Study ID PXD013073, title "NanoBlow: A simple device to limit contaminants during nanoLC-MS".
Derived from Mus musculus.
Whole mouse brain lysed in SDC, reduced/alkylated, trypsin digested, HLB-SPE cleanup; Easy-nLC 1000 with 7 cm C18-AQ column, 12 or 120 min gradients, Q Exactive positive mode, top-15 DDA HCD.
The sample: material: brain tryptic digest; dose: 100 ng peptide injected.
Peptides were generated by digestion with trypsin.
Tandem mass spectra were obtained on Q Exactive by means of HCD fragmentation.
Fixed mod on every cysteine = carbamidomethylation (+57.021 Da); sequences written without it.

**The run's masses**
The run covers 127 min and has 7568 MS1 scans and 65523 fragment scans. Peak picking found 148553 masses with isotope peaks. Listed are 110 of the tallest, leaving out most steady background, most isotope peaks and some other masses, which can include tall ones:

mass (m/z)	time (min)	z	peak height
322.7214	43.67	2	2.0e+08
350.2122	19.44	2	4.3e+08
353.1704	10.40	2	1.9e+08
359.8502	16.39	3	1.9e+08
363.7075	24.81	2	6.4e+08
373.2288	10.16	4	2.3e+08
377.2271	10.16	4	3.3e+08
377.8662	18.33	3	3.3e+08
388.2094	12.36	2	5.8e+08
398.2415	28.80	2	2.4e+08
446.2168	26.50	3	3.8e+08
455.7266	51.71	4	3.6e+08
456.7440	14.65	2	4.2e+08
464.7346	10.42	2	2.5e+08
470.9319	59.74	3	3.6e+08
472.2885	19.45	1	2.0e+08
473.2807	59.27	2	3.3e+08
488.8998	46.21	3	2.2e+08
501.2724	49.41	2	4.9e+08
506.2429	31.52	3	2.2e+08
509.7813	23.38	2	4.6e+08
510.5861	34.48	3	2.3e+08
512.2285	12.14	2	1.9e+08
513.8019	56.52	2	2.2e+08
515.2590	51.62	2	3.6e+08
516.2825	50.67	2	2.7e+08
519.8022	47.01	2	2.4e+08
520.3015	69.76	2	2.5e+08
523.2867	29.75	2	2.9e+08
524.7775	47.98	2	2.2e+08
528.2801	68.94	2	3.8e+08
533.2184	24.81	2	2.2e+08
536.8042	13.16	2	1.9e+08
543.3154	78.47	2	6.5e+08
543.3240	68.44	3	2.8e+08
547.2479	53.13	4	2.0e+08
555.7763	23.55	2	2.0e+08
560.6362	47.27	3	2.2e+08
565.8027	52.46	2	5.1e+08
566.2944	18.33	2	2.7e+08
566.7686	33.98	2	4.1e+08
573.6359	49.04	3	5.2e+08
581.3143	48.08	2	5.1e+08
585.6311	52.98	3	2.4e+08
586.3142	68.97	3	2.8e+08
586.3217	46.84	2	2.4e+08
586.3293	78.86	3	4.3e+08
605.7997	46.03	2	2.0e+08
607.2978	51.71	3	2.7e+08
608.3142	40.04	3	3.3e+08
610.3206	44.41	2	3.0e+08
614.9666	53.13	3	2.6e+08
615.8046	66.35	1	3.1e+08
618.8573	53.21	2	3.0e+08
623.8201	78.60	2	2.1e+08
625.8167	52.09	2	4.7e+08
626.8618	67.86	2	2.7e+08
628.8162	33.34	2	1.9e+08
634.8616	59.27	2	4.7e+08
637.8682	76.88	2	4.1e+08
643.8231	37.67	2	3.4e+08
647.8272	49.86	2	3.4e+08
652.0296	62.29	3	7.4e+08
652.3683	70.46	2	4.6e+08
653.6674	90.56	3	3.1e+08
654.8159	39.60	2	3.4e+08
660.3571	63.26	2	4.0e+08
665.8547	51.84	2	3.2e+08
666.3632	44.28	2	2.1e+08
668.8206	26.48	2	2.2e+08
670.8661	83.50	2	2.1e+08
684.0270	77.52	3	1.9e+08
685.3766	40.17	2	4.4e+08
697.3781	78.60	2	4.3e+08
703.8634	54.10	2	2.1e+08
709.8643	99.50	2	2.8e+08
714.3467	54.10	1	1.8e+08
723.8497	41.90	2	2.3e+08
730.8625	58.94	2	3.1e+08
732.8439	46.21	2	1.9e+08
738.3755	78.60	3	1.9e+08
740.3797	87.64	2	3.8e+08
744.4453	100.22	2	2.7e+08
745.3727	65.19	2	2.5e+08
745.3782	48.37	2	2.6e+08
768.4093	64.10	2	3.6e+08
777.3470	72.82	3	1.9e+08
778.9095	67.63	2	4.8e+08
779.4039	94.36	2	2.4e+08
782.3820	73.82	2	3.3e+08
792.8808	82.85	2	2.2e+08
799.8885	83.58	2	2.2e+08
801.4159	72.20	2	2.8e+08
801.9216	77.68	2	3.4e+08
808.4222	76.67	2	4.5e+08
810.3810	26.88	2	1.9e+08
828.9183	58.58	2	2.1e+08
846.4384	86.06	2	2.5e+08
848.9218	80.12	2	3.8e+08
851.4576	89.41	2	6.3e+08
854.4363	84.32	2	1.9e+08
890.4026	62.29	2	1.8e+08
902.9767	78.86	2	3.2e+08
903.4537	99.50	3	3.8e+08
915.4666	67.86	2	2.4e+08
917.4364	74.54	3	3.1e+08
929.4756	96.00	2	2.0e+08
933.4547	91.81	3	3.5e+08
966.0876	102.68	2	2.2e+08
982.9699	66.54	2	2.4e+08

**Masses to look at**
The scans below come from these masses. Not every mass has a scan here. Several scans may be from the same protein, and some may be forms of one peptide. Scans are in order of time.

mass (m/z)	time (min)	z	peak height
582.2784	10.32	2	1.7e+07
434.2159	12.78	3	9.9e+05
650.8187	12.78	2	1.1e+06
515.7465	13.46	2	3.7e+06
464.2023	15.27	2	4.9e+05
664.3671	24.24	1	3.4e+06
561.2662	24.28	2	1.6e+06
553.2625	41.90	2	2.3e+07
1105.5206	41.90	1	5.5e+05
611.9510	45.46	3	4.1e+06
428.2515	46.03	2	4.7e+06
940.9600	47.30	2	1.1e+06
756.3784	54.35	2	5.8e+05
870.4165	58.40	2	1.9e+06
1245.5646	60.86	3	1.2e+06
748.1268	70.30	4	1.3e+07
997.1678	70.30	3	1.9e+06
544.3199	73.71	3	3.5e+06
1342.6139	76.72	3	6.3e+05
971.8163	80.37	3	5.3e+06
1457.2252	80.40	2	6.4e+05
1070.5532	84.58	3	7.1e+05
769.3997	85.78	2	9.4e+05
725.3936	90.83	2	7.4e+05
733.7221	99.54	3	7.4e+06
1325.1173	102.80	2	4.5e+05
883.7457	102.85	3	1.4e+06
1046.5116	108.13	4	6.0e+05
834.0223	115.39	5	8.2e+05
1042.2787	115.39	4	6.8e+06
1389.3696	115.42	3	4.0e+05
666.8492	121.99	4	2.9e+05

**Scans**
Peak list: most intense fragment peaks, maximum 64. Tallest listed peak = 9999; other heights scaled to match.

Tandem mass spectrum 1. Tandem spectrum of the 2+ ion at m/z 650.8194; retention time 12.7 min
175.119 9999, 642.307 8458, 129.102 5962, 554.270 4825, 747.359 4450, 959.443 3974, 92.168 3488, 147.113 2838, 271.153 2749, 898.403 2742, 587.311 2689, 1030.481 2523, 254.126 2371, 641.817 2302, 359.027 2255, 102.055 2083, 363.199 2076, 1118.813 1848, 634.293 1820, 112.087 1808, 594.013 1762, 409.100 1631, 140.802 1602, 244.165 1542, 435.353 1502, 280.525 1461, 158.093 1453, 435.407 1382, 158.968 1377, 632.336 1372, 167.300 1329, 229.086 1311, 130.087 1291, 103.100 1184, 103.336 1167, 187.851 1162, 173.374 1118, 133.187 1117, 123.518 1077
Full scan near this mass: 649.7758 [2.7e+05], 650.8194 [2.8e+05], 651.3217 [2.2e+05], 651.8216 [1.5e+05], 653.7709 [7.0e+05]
Interpreted peaks:
y(1): 175.119
y(7): 747.359
y(9): 959.443
y(10): 1030.481
b(2): 271.153
b(5): 554.270
b(9): 898.403
y(1)-NH3: 158.093
b(2)-NH3: 254.126
precursor-H2O(2+): 641.817
precursor-NH3(2+): 642.307
E immonium: 102.055
R-NH3 immonium: 112.087
Putative IDs: {"NRAPDSGAEVER": "90%"}
From: Microtubule-associated protein 1A (Map1a, Q9QYR6)

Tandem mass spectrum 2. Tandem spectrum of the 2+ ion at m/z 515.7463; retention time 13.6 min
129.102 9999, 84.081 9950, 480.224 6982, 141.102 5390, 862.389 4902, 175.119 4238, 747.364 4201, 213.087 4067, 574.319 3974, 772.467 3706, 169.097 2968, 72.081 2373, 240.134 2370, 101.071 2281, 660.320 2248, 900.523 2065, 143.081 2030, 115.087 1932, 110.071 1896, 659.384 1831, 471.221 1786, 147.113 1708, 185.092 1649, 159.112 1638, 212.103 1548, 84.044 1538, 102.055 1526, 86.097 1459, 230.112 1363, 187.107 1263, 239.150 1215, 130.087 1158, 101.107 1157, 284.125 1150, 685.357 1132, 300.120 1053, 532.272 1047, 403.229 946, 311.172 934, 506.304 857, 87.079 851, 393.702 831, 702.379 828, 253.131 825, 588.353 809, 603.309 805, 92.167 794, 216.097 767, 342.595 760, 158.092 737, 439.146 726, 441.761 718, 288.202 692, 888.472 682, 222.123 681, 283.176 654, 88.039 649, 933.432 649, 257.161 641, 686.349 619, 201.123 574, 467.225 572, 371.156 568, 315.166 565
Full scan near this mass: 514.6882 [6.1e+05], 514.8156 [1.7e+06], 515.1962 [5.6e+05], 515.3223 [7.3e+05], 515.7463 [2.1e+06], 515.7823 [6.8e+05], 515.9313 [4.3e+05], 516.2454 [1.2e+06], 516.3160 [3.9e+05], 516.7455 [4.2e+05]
Compared with scan 1, the neutral mass is about 270.15 Da lighter. Recurring here: scan 1's y(1) and y(7). Moved by the same mass: scan 1's b(5) to 284.125 (b(3) here).
Interpreted peaks:
y(1): 175.119
y(3): 403.229
y(4): 532.272
y(5): 603.309
y(7): 747.364
y(8): 862.389
y(9)(2+): 480.224
b(2): 169.097
b(3): 284.125
b(4): 371.156
y(1)-NH3: 158.092
y(9)-H2O(2+): 471.221
a(2): 141.102
internal-SGA: 216.097
internal-PDS: 300.120
V immonium: 72.081
E-H2O immonium: 84.044
D immonium: 88.039
E immonium: 102.055
Putative IDs: {"APDSGAEVER": "99%"}
From: Microtubule-associated protein 1A (Map1a, Q9QYR6)

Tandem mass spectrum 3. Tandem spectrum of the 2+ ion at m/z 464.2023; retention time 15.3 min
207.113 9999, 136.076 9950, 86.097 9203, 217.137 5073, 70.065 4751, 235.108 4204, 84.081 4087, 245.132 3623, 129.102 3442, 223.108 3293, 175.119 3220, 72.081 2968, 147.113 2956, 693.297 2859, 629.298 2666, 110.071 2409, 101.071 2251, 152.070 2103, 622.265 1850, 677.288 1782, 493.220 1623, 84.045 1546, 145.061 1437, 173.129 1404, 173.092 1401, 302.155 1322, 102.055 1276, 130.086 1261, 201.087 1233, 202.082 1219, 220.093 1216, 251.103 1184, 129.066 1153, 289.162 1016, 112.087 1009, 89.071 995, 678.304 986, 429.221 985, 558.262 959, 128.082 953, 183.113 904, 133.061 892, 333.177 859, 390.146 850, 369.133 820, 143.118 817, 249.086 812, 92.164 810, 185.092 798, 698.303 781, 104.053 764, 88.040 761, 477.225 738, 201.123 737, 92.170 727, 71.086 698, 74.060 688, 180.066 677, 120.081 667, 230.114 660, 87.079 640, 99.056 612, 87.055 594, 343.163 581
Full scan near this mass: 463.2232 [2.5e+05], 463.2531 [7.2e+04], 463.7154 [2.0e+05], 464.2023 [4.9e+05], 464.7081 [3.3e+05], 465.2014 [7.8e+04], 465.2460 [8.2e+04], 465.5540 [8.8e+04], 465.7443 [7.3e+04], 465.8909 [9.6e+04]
Interpreted peaks:
y(1): 175.119
y(2): 289.162
y(4): 493.220
y(5): 622.265
y(6): 693.297
b(2): 235.108
y(4)-CH4SO: 429.221
y(5)-CH4SO: 558.262
y(6)-CH4SO: 629.298
a(2): 207.113
E-H2O immonium: 84.045
N immonium: 87.055
E immonium: 102.055
M immonium: 104.053
R-NH3 immonium: 112.087
Y immonium: 136.076
Putative IDs: {"AYAEGM[Oxidation]NR": "99%"}
From: Citrate synthase, mitochondrial (Cs, Q9CZU6)

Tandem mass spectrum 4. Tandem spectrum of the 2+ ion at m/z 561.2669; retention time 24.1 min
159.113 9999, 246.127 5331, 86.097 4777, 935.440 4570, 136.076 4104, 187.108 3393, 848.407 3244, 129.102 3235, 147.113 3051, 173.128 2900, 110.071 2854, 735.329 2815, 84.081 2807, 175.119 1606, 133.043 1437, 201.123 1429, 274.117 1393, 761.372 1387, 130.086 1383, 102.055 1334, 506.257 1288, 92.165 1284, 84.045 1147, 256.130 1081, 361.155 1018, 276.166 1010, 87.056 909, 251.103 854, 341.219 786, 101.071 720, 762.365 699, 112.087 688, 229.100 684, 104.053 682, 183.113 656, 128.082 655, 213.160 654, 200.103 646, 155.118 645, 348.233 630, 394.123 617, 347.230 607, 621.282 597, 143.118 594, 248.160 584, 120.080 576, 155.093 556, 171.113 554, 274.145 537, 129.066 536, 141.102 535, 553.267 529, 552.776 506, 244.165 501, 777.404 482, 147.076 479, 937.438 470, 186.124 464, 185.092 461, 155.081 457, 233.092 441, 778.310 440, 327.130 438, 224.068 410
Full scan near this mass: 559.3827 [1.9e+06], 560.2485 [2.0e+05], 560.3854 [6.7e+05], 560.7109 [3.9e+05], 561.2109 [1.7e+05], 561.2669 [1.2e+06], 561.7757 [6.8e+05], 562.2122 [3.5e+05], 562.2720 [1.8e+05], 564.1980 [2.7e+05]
Interpreted peaks:
y(1): 147.113
y(3): 347.230
y(7): 761.372
y(8): 848.407
b(2): 274.117
b(3): 361.155
y(1)-H2O: 129.102
y(1)-NH3: 130.086
a(1): 133.043
a(2): 246.127
K-NH3 immonium: 84.081
L/I immonium: 86.097
Putative IDs: {"CLSPDDSTVK": "90%"}
From: Microtubule-associated protein 1A (Map1a, Q9QYR6)

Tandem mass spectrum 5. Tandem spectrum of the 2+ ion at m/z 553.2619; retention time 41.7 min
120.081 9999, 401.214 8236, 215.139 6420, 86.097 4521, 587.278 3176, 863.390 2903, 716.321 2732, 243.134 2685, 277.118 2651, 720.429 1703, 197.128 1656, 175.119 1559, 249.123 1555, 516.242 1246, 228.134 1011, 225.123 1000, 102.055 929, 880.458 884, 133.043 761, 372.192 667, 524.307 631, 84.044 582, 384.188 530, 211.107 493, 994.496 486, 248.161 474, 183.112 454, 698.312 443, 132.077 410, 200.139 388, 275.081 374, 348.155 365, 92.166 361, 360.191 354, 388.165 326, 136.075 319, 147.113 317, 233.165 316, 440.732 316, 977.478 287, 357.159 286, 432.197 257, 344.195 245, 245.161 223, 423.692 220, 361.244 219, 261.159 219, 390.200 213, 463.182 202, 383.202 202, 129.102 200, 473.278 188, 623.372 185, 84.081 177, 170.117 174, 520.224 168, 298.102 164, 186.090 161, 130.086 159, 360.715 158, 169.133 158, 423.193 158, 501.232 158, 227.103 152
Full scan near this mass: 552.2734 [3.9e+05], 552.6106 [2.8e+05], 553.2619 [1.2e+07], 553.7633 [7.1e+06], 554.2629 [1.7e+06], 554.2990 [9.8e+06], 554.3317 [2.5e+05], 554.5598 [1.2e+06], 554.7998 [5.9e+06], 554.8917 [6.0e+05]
Interpreted peaks:
y(1): 175.119
y(3): 401.214
y(4): 516.242
y(5): 587.278
y(6): 716.321
y(7): 863.390
y(7)(2+): 432.197
b(2): 243.134
b(3): 390.200
y(3)-H2O: 383.202
y(3)-NH3: 384.188
y(6)-H2O: 698.312
y(7)-H2O(2+): 423.193
b(2)-H2O: 225.123
b(3)-H2O: 372.192
b(4)-H2O: 501.232
a(1): 102.055
a(2): 215.139
internal-PE: 227.103
internal-LF-CO: 233.165
internal-FE-CO: 249.123
internal-LF: 261.159
internal-FE: 277.118
internal-FEA: 348.155
internal-FEAD: 463.182
E-H2O immonium: 84.044
L/I immonium: 86.097
F immonium: 120.081
Putative IDs: {"ELFEADPER": "99%"}
From: Glucose-6-phosphate isomerase (Gpi, P06745)

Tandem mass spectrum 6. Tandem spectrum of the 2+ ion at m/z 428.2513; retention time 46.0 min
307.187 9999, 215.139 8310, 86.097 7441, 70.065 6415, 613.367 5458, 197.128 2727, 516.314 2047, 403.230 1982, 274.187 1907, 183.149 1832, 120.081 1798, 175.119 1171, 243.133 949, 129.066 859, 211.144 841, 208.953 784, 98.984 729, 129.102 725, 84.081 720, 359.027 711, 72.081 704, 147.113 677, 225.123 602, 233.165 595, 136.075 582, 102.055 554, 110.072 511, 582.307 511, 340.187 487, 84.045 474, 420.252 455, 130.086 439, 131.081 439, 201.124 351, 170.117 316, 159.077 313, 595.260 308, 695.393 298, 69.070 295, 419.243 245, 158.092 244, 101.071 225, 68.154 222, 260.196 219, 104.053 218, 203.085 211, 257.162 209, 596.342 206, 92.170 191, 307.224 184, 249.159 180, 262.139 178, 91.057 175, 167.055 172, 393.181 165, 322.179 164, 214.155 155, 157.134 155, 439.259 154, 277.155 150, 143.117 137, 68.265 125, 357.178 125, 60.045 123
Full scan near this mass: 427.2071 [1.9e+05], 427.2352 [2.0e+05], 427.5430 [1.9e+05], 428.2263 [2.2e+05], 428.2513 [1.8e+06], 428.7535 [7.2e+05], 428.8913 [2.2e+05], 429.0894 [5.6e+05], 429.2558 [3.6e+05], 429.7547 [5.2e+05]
Interpreted peaks:
y(1): 175.119
y(2): 274.187
y(3): 403.230
y(4): 516.314
y(5): 613.367
y(5)(2+): 307.187
b(2): 243.133
b(3): 340.187
y(1)-NH3: 158.092
y(2)-NH3: 257.162
y(5)-NH3: 596.342
b(2)-H2O: 225.123
b(3)-H2O: 322.179
a(1): 102.055
a(2): 215.139
precursor-H2O(2+): 419.243
internal-IP-CO: 183.149
internal-IP: 211.144
P immonium: 70.065
V immonium: 72.081
E-H2O immonium: 84.045
L/I immonium: 86.097
Putative IDs: {"EIPLEVR": "98%"}
From: Chondroitin sulfate proteoglycan 5 (Cspg5, Q71M36) (or a close relative)

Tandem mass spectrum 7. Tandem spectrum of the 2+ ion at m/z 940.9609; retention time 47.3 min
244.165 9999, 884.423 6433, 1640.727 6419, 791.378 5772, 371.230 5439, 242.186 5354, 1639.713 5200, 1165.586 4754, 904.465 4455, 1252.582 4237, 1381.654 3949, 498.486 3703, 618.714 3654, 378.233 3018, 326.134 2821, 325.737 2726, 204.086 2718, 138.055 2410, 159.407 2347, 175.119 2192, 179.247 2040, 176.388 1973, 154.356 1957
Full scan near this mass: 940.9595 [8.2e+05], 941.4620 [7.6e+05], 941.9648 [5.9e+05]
Interpreted peaks:
y(2): 244.165
y(7): 791.378
y(8): 904.465
y(10): 1165.586
y(11): 1252.582
y(12): 1381.654
y(14): 1639.713
y(15)(2+): 884.423
b(2): 242.186
b(3): 371.230
y(14)+i: 1640.727
Putative IDs: {"LKEEESFNIQNSMSPK": "99%"}
From: Chondroitin sulfate proteoglycan 5 (Cspg5, Q71M36)

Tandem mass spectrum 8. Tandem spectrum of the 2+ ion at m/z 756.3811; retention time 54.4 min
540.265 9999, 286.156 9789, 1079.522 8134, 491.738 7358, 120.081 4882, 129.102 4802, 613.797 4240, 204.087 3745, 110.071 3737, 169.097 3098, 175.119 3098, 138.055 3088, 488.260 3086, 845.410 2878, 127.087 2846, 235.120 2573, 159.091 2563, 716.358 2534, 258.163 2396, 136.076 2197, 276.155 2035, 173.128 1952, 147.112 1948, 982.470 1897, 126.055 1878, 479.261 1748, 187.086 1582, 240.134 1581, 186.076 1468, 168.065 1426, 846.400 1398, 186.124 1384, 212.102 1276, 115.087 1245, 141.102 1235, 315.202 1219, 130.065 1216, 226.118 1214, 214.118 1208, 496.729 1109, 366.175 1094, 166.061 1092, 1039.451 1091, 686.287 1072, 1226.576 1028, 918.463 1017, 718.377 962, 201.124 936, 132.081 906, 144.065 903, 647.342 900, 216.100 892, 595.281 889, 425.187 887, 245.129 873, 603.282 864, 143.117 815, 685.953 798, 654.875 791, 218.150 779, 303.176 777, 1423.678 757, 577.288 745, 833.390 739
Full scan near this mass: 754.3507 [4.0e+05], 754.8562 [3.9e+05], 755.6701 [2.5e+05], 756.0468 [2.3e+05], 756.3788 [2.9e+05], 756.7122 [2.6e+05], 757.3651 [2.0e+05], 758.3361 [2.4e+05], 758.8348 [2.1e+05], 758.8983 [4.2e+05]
Interpreted peaks:
y(1): 175.119
y(3): 303.176
y(5): 488.260
y(6): 603.282
y(7): 716.358
y(8): 845.410
y(9): 982.470
y(9)(2+): 491.738
y(10): 1079.522
y(10)(2+): 540.265
y(11): 1226.576
y(11)(2+): 613.797
b(2): 286.156
a(2): 258.163
internal-PH: 235.120
internal-FP: 245.129
H immonium: 110.071
F immonium: 120.081
W immonium: 159.091
Putative IDs: {"VWFPHELDGQGAR": "99%"}
From: Microtubule-associated protein 1A (Map1a, Q9QYR6)

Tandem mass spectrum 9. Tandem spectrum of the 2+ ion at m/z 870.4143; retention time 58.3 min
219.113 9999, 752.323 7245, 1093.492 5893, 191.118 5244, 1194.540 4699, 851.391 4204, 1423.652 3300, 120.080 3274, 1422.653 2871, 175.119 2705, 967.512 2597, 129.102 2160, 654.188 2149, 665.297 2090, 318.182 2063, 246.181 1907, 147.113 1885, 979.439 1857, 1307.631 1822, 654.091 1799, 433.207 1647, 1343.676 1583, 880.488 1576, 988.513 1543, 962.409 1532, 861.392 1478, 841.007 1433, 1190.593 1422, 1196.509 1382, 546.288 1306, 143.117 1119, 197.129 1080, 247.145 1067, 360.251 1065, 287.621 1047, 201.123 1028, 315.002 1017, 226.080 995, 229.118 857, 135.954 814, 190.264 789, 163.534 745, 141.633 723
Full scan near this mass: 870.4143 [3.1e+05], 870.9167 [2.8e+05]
Interpreted peaks:
y(1): 147.113
y(2): 246.181
y(6): 665.297
y(7): 752.323
y(8): 851.391
y(10): 1093.492
y(11): 1194.540
y(12): 1307.631
y(13): 1422.653
b(2): 219.113
b(3): 318.182
b(4): 433.207
b(5): 546.288
b(9): 988.513
y(1)-H2O: 129.102
a(2): 191.118
internal-DL-CO: 201.123
internal-DL: 229.118
internal-FV: 247.145
F immonium: 120.080
y(13)+i: 1423.652
Putative IDs: {"AFVDLTNQVSCSGDVK": "99%"}
From: Phosphoacetylglucosamine mutase (Pgm3, Q9CYR6)

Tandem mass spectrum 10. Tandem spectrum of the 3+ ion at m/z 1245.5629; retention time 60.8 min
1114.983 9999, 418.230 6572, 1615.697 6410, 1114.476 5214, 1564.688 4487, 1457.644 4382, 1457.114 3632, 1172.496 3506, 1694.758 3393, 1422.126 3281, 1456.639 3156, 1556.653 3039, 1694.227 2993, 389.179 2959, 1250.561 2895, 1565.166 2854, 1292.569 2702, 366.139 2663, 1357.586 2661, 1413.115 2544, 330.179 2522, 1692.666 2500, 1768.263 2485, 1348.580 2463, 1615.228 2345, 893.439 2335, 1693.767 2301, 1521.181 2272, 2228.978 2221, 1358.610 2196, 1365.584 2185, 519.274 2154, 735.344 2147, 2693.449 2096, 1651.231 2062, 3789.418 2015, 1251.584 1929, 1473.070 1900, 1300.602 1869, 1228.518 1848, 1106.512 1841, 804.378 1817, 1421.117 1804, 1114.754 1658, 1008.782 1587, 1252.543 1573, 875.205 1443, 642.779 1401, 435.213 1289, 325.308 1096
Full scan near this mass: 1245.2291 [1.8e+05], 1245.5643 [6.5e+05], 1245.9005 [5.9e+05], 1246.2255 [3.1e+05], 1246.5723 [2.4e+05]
Interpreted peaks:
y(4): 418.230
y(5): 519.274
y(7): 735.344
y(10): 1106.512
y(12): 1250.561
y(13): 1365.584
y(20): 2228.978
y(20)(2+): 1114.983
y(21)(2+): 1172.496
y(24)(2+): 1357.586
y(26)(2+): 1457.114
y(27)(2+): 1521.181
y(28)(2+): 1564.688
y(29)(2+): 1615.228
y(31)(2+): 1694.227
b(9): 893.439
y(13)-NH3: 1348.580
y(25)-NH3(2+): 1413.115
b(3)-H2O: 330.179
b(8)-H2O: 804.378
Putative IDs: {"VTFSATSQAQELQDPSQ[Deamidated]HSYYDSGLEESETPSSK": "75%"}
From: Protocadherin 1 (Pcdh1, F7BJK1), if the peptide is right

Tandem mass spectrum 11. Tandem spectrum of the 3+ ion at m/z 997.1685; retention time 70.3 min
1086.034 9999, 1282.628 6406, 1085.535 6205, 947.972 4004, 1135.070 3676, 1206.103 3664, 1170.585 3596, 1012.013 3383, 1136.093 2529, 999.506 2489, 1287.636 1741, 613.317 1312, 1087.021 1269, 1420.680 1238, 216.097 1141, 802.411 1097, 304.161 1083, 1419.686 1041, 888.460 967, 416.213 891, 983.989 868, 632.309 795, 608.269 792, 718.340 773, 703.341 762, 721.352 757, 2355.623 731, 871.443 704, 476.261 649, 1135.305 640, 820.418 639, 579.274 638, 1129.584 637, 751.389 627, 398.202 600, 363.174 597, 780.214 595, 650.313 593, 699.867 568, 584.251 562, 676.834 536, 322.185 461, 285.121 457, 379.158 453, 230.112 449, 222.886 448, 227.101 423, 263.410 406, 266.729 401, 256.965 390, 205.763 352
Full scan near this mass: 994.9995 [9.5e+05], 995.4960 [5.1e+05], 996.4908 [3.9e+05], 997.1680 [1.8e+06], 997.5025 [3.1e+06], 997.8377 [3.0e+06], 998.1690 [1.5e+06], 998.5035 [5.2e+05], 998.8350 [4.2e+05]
Interpreted peaks:
y(2): 304.161
y(6): 718.340
y(9): 999.506
y(12): 1282.628
y(13): 1419.686
y(15)(2+): 802.411
y(18)(2+): 947.972
y(20)(2+): 1012.013
y(21)(2+): 1085.535
y(22)(2+): 1135.070
y(23)(2+): 1170.585
y(24)(2+): 1206.103
y(25)(2+): 1287.636
b(4): 416.213
b(5): 579.274
b(6): 650.313
b(7): 721.352
b(8): 820.418
b(4)-H2O: 398.202
b(6)-H2O: 632.309
b(7)-H2O: 703.341
internal-SQ: 216.097
internal-EP: 227.101
internal-HAL: 322.185
internal-APGH: 363.174
internal-SQY: 379.158
internal-PGHAL: 476.261
internal-PGHALH: 613.317
y(21)(2+)+i: 1086.034
y(13)+i: 1420.680
Putative IDs: {"LSSQYAAVFGAPGHALHPGEPALGEVEER": "90%"}
From: Microtubule-associated protein 1A (Map1a, Q9QYR6)

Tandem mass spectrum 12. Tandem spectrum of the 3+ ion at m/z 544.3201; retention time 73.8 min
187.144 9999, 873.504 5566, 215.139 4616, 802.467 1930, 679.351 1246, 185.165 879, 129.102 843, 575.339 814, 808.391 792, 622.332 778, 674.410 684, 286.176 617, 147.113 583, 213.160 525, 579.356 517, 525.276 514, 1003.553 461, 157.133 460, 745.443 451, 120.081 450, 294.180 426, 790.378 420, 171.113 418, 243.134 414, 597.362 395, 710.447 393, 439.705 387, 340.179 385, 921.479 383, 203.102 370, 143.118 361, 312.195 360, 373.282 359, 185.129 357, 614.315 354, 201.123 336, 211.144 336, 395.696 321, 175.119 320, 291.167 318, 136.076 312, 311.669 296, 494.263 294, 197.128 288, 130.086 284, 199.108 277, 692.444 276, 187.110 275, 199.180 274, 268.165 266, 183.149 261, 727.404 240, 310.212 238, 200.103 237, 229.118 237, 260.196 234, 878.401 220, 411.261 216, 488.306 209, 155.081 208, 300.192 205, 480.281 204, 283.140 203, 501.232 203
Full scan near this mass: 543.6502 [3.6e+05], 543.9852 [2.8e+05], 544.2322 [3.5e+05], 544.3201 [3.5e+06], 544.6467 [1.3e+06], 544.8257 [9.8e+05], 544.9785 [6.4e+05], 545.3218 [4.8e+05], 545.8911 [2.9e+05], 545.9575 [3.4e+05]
Interpreted peaks:
y(1): 147.113
y(3): 291.167
y(5): 525.276
y(6): 622.332
y(6)(2+): 311.669
y(7): 679.351
y(7)(2+): 340.179
y(8): 808.391
y(9): 921.479
b(2): 199.108
b(3): 312.195
b(4): 411.261
b(6): 597.362
b(7): 710.447
y(1)-H2O: 129.102
y(1)-NH3: 130.086
y(2)-NH3: 187.110
y(8)-H2O: 790.378
y(8)-H2O(2+): 395.696
b(3)-H2O: 294.180
b(5)-H2O: 480.281
b(6)-H2O: 579.356
a(2): 171.113
internal-VSV-H2O: 268.165
internal-VSV: 286.176
internal-LVS: 300.192
internal-PLV: 310.212
Putative IDs: {"TPLVSVLLEGPPHSGK": "90%"}
From: Vesicle-fusing ATPase (Nsf, P46460)

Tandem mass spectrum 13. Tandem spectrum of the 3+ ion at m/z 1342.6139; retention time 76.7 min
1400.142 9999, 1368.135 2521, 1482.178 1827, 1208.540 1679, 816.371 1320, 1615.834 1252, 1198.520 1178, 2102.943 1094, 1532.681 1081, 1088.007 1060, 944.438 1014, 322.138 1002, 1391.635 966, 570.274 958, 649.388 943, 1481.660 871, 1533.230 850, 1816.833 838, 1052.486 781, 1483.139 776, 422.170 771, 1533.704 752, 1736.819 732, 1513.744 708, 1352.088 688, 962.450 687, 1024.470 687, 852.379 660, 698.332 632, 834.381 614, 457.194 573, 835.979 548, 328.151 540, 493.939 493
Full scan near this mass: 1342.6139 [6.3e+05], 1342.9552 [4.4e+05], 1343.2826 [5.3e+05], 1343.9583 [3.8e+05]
Interpreted peaks:
y(3): 422.170
y(7): 852.379
y(9): 1024.470
y(11): 1198.520
y(19): 2102.943
y(26)(2+): 1400.142
y(27)(2+): 1481.660
y(33)(2+): 1816.833
b(3): 322.138
b(9): 962.450
y(7)-H2O: 834.381
y(26)-CH4SO(2+): 1368.135
y(26)-NH3(2+): 1391.635
b(9)-H2O: 944.438
b(11)-H2O: 1208.540
internal-PET: 328.151
internal-PETE: 457.194
internal-PETEL: 570.274
Putative IDs: {"TYGAPETELTYPPNM[Oxidation]VAAPLAEEEHVSSATSITECDK with an M+1 precursor": "85%"}
From: Microtubule-associated protein 1A (Map1a, Q9QYR6)

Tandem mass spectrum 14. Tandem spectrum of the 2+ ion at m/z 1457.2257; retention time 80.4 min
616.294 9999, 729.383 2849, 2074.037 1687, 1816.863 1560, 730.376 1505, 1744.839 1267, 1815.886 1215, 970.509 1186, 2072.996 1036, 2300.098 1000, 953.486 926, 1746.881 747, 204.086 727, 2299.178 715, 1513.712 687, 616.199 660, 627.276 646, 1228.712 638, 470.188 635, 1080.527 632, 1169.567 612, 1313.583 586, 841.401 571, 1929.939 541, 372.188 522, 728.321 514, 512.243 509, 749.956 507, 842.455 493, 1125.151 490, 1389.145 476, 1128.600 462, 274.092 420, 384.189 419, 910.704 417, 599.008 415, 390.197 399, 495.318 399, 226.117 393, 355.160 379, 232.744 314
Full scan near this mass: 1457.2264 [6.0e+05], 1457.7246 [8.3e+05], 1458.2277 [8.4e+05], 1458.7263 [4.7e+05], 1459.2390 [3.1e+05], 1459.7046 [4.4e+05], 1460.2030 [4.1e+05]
Interpreted peaks:
y(3): 390.197
y(5): 616.294
y(6): 729.383
y(7): 842.455
y(8): 970.509
y(16): 1744.839
y(17): 1815.886
y(20): 2072.996
b(4): 384.189
b(5): 512.243
b(6): 627.276
b(7): 728.321
b(8): 841.401
b(12): 1169.567
y(3)-H2O: 372.188
y(8)-NH3: 953.486
b(11)-H2O: 1080.527
internal-PQ: 226.117
internal-PEQ: 355.160
internal-PEQD: 470.188
Putative IDs: {"SPQAQDTLGSLAGGQTGCTIQLLPEQDK": "90%"}
From: Microtubule-associated protein 1A (Map1a, Q9QYR6)

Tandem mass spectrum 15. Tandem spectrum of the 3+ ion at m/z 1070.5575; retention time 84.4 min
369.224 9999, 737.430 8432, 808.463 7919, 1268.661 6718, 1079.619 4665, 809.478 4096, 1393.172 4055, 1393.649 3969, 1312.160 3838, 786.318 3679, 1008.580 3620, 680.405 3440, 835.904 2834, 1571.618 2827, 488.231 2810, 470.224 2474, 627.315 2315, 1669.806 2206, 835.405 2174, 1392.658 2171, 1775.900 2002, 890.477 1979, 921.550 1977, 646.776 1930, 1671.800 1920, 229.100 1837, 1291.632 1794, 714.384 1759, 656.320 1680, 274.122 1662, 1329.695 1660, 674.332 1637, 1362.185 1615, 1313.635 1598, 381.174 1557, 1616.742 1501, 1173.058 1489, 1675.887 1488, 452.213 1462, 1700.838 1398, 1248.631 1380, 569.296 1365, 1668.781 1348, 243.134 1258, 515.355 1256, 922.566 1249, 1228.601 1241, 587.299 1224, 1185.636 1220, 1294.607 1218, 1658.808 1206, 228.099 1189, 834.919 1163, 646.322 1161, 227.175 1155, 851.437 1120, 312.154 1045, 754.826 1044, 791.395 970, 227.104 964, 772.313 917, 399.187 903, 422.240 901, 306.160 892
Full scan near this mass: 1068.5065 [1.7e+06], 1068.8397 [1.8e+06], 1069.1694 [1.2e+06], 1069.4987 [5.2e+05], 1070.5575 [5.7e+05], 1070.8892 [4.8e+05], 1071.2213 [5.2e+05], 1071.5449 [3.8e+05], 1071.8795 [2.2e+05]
Interpreted peaks:
y(3): 369.224
y(6): 680.405
y(7): 737.430
y(8): 808.463
y(9): 921.550
y(10): 1008.580
y(11): 1079.619
y(13): 1329.695
y(17): 1775.900
y(24)(2+): 1268.661
y(25)(2+): 1312.160
b(2): 243.134
b(5): 488.231
b(6): 587.299
b(7): 674.332
b(3)-H2O: 312.154
b(4)-H2O: 399.187
b(5)-H2O: 470.224
b(6)-H2O: 569.296
b(7)-H2O: 656.320
internal-PPNL: 422.240
Putative IDs: {"ELSSAVSPPNLHSDTPTFSYASLAGPTIPPR": "90%"}
From: Microtubule-associated protein 1A (Map1a, Q9QYR6)

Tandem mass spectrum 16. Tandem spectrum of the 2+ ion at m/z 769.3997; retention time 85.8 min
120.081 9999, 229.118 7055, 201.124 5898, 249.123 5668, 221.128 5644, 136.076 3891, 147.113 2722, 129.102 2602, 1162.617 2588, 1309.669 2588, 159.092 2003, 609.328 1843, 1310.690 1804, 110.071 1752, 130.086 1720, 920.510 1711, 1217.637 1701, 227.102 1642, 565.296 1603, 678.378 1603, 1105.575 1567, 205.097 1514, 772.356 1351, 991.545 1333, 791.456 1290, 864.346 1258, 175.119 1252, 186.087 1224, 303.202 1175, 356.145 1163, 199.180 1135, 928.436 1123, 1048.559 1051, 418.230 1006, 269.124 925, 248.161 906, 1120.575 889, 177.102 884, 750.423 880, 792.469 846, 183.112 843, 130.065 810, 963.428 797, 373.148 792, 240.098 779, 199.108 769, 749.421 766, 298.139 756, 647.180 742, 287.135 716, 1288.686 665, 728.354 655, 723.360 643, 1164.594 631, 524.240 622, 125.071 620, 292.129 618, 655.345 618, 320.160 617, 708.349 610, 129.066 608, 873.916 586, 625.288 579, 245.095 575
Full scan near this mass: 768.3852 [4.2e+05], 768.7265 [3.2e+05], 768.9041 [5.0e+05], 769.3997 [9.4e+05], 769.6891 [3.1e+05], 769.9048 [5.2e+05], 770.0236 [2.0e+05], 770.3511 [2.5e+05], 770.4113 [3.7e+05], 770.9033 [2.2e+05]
Interpreted peaks:
y(1): 147.113
y(3): 303.202
y(4): 418.230
y(5): 565.296
y(6): 678.378
y(7): 791.456
y(8): 920.510
y(9): 991.545
y(10): 1048.559
y(11): 1105.575
y(12): 1162.617
y(13): 1309.669
y(13)(2+): 655.345
b(2): 229.118
b(11): 1120.575
y(1)-H2O: 129.102
y(1)-NH3: 130.086
a(2): 201.124
internal-GA: 129.066
internal-FG-CO: 177.102
internal-GGA: 186.087
internal-FG: 205.097
F immonium: 120.081
Putative IDs: {"VEFGGGAELLFDGVK": "99%"}
From: Ubiquitin-related modifier 1 (Urm1, Q9D2P4)
Likely interfering peptide: TFAPEEISAMVLTK, 2+, precursor 768.90. Ions: y(2) 248.161, b(2) 249.123, b(3) 320.160, y(7) 749.421, y(11) 1217.637, y(12) 1288.686

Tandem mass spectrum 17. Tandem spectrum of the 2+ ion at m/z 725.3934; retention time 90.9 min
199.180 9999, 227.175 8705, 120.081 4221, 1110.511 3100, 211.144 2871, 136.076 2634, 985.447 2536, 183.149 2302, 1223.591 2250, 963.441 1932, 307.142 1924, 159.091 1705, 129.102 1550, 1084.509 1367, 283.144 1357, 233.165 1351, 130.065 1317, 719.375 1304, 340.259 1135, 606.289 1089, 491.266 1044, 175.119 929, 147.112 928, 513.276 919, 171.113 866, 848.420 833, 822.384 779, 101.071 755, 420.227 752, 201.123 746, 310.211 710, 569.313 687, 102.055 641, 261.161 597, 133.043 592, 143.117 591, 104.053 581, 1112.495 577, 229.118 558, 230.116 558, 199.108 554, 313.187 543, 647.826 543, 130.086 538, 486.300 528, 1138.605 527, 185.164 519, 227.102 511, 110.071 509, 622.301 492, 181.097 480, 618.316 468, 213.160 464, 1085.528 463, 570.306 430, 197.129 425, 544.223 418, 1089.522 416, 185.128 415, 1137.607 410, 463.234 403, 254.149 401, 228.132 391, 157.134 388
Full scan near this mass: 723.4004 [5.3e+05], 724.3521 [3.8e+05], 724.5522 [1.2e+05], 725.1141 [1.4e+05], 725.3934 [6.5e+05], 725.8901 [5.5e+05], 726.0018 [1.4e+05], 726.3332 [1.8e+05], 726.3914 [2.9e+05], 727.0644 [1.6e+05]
Interpreted peaks:
y(1): 147.112
y(2): 307.142
y(3): 420.227
y(4): 491.266
y(5): 606.289
y(6): 719.375
y(7): 848.420
y(8): 963.441
y(9): 1110.511
y(10): 1223.591
b(2): 227.175
b(3): 340.259
y(1)-H2O: 129.102
y(1)-NH3: 130.086
a(2): 199.180
internal-AI-CO: 157.134
internal-AI: 185.128
internal-ID-CO: 201.123
internal-ID: 229.118
internal-IF-CO: 233.165
internal-IF: 261.161
E immonium: 102.055
F immonium: 120.081
C(cam) immonium: 133.043
Putative IDs: {"IIIFDEIDAICK": "99%"}
From: Vesicle-fusing ATPase (Nsf, P46460)

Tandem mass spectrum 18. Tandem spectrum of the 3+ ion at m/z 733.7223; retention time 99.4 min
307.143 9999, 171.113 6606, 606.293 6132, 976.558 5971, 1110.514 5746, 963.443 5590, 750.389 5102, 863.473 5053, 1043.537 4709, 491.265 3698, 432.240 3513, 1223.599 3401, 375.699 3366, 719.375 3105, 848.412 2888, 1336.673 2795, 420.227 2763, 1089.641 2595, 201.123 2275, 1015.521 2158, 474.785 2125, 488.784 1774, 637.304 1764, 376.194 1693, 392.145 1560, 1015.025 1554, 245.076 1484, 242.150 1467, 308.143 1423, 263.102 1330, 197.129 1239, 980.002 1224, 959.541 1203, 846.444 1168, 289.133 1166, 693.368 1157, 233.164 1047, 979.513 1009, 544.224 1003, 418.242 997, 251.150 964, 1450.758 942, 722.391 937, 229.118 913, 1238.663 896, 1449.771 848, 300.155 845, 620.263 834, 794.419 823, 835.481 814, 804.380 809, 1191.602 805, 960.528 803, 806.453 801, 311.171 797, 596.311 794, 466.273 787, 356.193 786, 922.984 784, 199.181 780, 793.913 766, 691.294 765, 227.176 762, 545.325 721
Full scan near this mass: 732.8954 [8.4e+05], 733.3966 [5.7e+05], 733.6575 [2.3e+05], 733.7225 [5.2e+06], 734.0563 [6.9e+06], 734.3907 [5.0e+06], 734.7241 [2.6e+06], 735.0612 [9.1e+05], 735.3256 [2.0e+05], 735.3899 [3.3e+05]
Relative to scan 17, this peptide measures about 749.37 Da heavier. The peaks in common include scan 17's y(3), y(4), y(5), y(6), y(7), y(8), y(9) and y(10). Moved by the same mass: scan 17's b(2) to 976.558 (b(10) here), b(3) to 1089.641 (b(11) here).
Interpreted peaks:
y(2): 307.143
y(3): 420.227
y(4): 491.265
y(5): 606.293
y(6): 719.375
y(7): 848.412
y(8): 963.443
y(9): 1110.514
y(10): 1223.599
y(11): 1336.673
y(12): 1449.771
y(13)(2+): 793.913
y(17)(2+): 979.513
y(18)(2+): 1015.025
y(19)(2+): 1043.537
b(2): 171.113
b(3): 242.150
b(4): 356.193
b(8): 750.389
b(8)(2+): 375.699
b(9): 863.473
b(9)(2+): 432.240
b(10): 976.558
b(10)(2+): 488.784
b(11): 1089.641
b(11)(2+): 545.325
y(2)-H2O: 289.133
b(9)-NH3: 846.444
a(8): 722.391
a(9): 835.481
internal-II-CO: 199.181
internal-ID-CO: 201.123
internal-II: 227.176
internal-ID: 229.118
internal-DE: 245.076
internal-LH: 251.150
internal-FD: 263.102
internal-IDA: 300.155
internal-FDE: 392.145
y(13)(2+)+i: 794.419
y(18)(2+)+i: 1015.521
Putative IDs: {"LGANSGLHIIIFDEIDAICK": "99%"}
From: Vesicle-fusing ATPase (Nsf, P46460)

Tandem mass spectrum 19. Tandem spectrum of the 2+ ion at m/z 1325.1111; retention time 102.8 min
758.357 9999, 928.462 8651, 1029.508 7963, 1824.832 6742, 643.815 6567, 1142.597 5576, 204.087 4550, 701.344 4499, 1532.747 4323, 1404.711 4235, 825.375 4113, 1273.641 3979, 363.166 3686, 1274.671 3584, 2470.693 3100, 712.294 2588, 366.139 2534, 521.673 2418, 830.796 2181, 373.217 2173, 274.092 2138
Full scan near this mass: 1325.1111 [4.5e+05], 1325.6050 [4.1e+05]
Interpreted peaks:
y(3): 373.217
y(6): 701.344
y(7): 758.357
y(9): 928.462
y(10): 1029.508
y(11): 1142.597
y(12): 1273.641
y(14): 1532.747
y(16): 1824.832
b(3): 363.166
b(6): 712.294
b(7): 825.375
Putative IDs: {"SFQYADIYEQMMLTGLGPACPTR": "99%"}
From: Microtubule-associated protein 1A (Map1a, Q9QYR6)

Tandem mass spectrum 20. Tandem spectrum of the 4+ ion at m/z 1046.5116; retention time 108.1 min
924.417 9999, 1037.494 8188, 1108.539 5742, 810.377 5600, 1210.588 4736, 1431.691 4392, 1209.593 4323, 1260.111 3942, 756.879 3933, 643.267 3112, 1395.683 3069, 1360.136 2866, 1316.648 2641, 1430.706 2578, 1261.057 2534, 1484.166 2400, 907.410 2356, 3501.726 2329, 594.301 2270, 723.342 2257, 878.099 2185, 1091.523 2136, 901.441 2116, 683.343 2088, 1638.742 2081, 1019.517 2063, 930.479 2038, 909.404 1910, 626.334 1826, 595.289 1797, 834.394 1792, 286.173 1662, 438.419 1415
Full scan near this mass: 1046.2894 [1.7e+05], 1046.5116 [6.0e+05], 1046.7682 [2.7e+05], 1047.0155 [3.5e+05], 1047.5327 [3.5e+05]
Interpreted peaks:
y(5): 594.301
y(6): 723.342
y(7): 810.377
y(8): 924.417
y(9): 1037.494
y(10): 1108.539
y(11): 1209.593
b(12)(2+): 626.334
b(13)(2+): 683.343
b(14)(2+): 756.879
b(23)(2+): 1260.111
b(24)(2+): 1316.648
b(24)(3+): 878.099
b(26)(2+): 1395.683
y(10)-NH3: 1091.523
internal-AIT: 286.173
y(11)+i: 1210.588
Putative IDs: {"AALPSHVVTM[Oxidation]LDNFPTN[Deamidated]LHPMSQLSAAITALNSESNFAR": "55%", "AALPSHVVTM[Oxidation]LDNFPTNLHPMSQ[Deamidated]LSAAITALNSESNFAR": "20%"}
The site of the modification is ambiguous.
From: Citrate synthase, mitochondrial (Cs, Q9CZU6), if the peptide is right

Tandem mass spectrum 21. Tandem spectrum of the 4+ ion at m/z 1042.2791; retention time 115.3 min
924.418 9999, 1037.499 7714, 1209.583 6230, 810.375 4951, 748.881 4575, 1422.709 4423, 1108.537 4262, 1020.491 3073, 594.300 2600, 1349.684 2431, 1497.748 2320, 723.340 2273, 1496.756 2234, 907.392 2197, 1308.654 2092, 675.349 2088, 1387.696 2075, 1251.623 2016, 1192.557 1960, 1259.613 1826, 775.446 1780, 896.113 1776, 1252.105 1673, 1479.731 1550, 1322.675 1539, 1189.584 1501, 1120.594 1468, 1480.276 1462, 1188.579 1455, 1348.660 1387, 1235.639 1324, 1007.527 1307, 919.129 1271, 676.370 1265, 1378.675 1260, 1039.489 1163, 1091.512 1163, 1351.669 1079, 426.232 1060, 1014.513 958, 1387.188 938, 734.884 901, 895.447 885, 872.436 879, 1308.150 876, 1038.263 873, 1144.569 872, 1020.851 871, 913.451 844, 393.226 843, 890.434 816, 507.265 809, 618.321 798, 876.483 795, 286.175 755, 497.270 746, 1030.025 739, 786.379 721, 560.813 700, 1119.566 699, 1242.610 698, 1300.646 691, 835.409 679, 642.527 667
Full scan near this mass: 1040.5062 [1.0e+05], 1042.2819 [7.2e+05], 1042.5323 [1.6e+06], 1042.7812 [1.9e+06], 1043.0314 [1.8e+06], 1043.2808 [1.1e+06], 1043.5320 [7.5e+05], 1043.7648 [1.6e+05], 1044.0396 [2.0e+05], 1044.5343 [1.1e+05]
Interpreted peaks:
y(3): 393.226
y(4): 507.265
y(5): 594.300
y(6): 723.340
y(7): 810.375
y(8): 924.418
y(9): 1037.499
y(10): 1108.537
y(11): 1209.583
y(12): 1322.675
b(7): 676.370
b(8): 775.446
b(9): 876.483
b(10): 1007.527
b(11)(2+): 560.813
b(12): 1235.639
b(12)(2+): 618.321
b(13): 1349.684
b(13)(2+): 675.349
b(14): 1496.756
b(14)(2+): 748.881
b(19)(2+): 1030.025
b(23)(2+): 1251.623
b(24)(2+): 1308.150
b(24)(3+): 872.436
b(25)(2+): 1351.669
b(26)(2+): 1387.188
b(27)(2+): 1422.709
b(32)(3+): 1119.566
y(8)-NH3: 907.392
y(10)-NH3: 1091.512
y(11)-NH3: 1192.557
b(14)-NH3: 1479.731
b(23)-H2O(2+): 1242.610
b(26)-NH3(2+): 1378.675
internal-AIT: 286.175
internal-PTNL: 426.232
b(24)(2+)+i: 1308.654
b(26)(2+)+i: 1387.696
b(14)+i: 1497.748
Putative IDs: {"AALPSHVVTMLDNFPTNLHPMSQLSAAITALNSESNFAR": "99%"}
From: Citrate synthase, mitochondrial (Cs, Q9CZU6)

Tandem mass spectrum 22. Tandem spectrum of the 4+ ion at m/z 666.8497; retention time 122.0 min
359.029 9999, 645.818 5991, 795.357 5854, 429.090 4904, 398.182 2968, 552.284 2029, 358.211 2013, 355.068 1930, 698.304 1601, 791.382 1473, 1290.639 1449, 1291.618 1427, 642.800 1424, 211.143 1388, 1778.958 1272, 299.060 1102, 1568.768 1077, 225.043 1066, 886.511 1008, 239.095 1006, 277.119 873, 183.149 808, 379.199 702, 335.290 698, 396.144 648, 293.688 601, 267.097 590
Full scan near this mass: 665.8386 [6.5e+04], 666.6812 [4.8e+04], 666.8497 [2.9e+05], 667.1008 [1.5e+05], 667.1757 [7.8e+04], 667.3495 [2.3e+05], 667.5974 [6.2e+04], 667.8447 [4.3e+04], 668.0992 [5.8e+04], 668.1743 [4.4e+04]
Interpreted peaks:
y(5): 698.304
y(6): 795.357
y(6)(2+): 398.182
y(11): 1290.639
y(11)(2+): 645.818
b(2): 277.119
b(6): 791.382
internal-PLF: 358.211
Putative IDs: {"FELCQLLPLFLPPTTVPPECHR": "60%"}
From: Neurochondrin (Ncdn, Q9Z0E0), if the peptide is right

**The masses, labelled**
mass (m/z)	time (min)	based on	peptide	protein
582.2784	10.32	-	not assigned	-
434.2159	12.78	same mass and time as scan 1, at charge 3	NRAPDSGAEVER	Map1a
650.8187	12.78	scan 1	NRAPDSGAEVER	Map1a
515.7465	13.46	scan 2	APDSGAEVER	Map1a
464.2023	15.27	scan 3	AYAEGM[Oxidation]NR	Cs
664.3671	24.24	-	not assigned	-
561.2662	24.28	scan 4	CLSPDDSTVK	Map1a
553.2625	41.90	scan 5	ELFEADPER	Gpi
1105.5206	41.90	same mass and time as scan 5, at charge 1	ELFEADPER	Gpi
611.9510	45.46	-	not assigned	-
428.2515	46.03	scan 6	EIPLEVR	Cspg5 (or a close relative)
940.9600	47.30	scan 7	LKEEESFNIQNSMSPK	Cspg5
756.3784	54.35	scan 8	VWFPHELDGQGAR	Map1a
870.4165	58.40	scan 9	AFVDLTNQVSCSGDVK	Pgm3
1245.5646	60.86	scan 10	VTFSATSQAQELQDPSQ[Deamidated]HSYYDSGLEESETPSSK (uncertain)	Pcdh1, if the peptide is right
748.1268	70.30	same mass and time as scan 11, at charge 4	LSSQYAAVFGAPGHALHPGEPALGEVEER	Map1a
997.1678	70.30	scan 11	LSSQYAAVFGAPGHALHPGEPALGEVEER	Map1a
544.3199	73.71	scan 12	TPLVSVLLEGPPHSGK	Nsf
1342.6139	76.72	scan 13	TYGAPETELTYPPNM[Oxidation]VAAPLAEEEHVSSATSITECDK with an M+1 precursor	Map1a
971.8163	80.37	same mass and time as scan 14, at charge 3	SPQAQDTLGSLAGGQTGCTIQLLPEQDK	Map1a
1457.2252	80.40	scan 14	SPQAQDTLGSLAGGQTGCTIQLLPEQDK	Map1a
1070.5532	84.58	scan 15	ELSSAVSPPNLHSDTPTFSYASLAGPTIPPR	Map1a
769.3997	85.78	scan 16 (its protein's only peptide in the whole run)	VEFGGGAELLFDGVK	Urm1 (rests on one peptide)
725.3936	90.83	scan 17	IIIFDEIDAICK	Nsf
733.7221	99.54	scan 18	LGANSGLHIIIFDEIDAICK	Nsf
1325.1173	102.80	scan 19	SFQYADIYEQMMLTGLGPACPTR	Map1a
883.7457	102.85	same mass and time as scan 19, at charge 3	SFQYADIYEQMMLTGLGPACPTR	Map1a
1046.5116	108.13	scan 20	AALPSHVVTM[Oxidation]LDNFPTN[Deamidated]LHPMSQLSAAITALNSESNFAR (uncertain)	Cs, if the peptide is right
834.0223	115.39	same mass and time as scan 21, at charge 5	AALPSHVVTMLDNFPTNLHPMSQLSAAITALNSESNFAR	Cs
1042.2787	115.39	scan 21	AALPSHVVTMLDNFPTNLHPMSQLSAAITALNSESNFAR	Cs
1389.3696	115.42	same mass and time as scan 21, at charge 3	AALPSHVVTMLDNFPTNLHPMSQLSAAITALNSESNFAR	Cs
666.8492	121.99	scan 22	FELCQLLPLFLPPTTVPPECHR (uncertain)	Ncdn, if the peptide is right

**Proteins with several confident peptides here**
- Scans 1, 2, 4, 8, 11, 13, 14, 15 and 19: 9 peptides of Microtubule-associated protein 1A (Map1a, Q9QYR6). These scans cover residues 606-617, 800-836, 950-988, 1062-1089, 1678-1690, 1935-1957 and 1987-2017 of its 2776 residues.
- Scans 3 and 21: 2 peptides of Citrate synthase, mitochondrial (Cs, Q9CZU6). These scans cover residues 145-191 of its 464 residues. Scan 20 may belong here too.
- Scans 6 and 7: 2 peptides of Chondroitin sulfate proteoglycan 5 (Cspg5, Q71M36). These scans cover residues 176-182 and 530-545 of its 566 residues. 1 of the peptides could also come from a close relative.
- Scans 12, 17 and 18: 3 peptides of Vesicle-fusing ATPase (Nsf, P46460). These scans cover residues 316-335 and 534-549 of its 744 residues.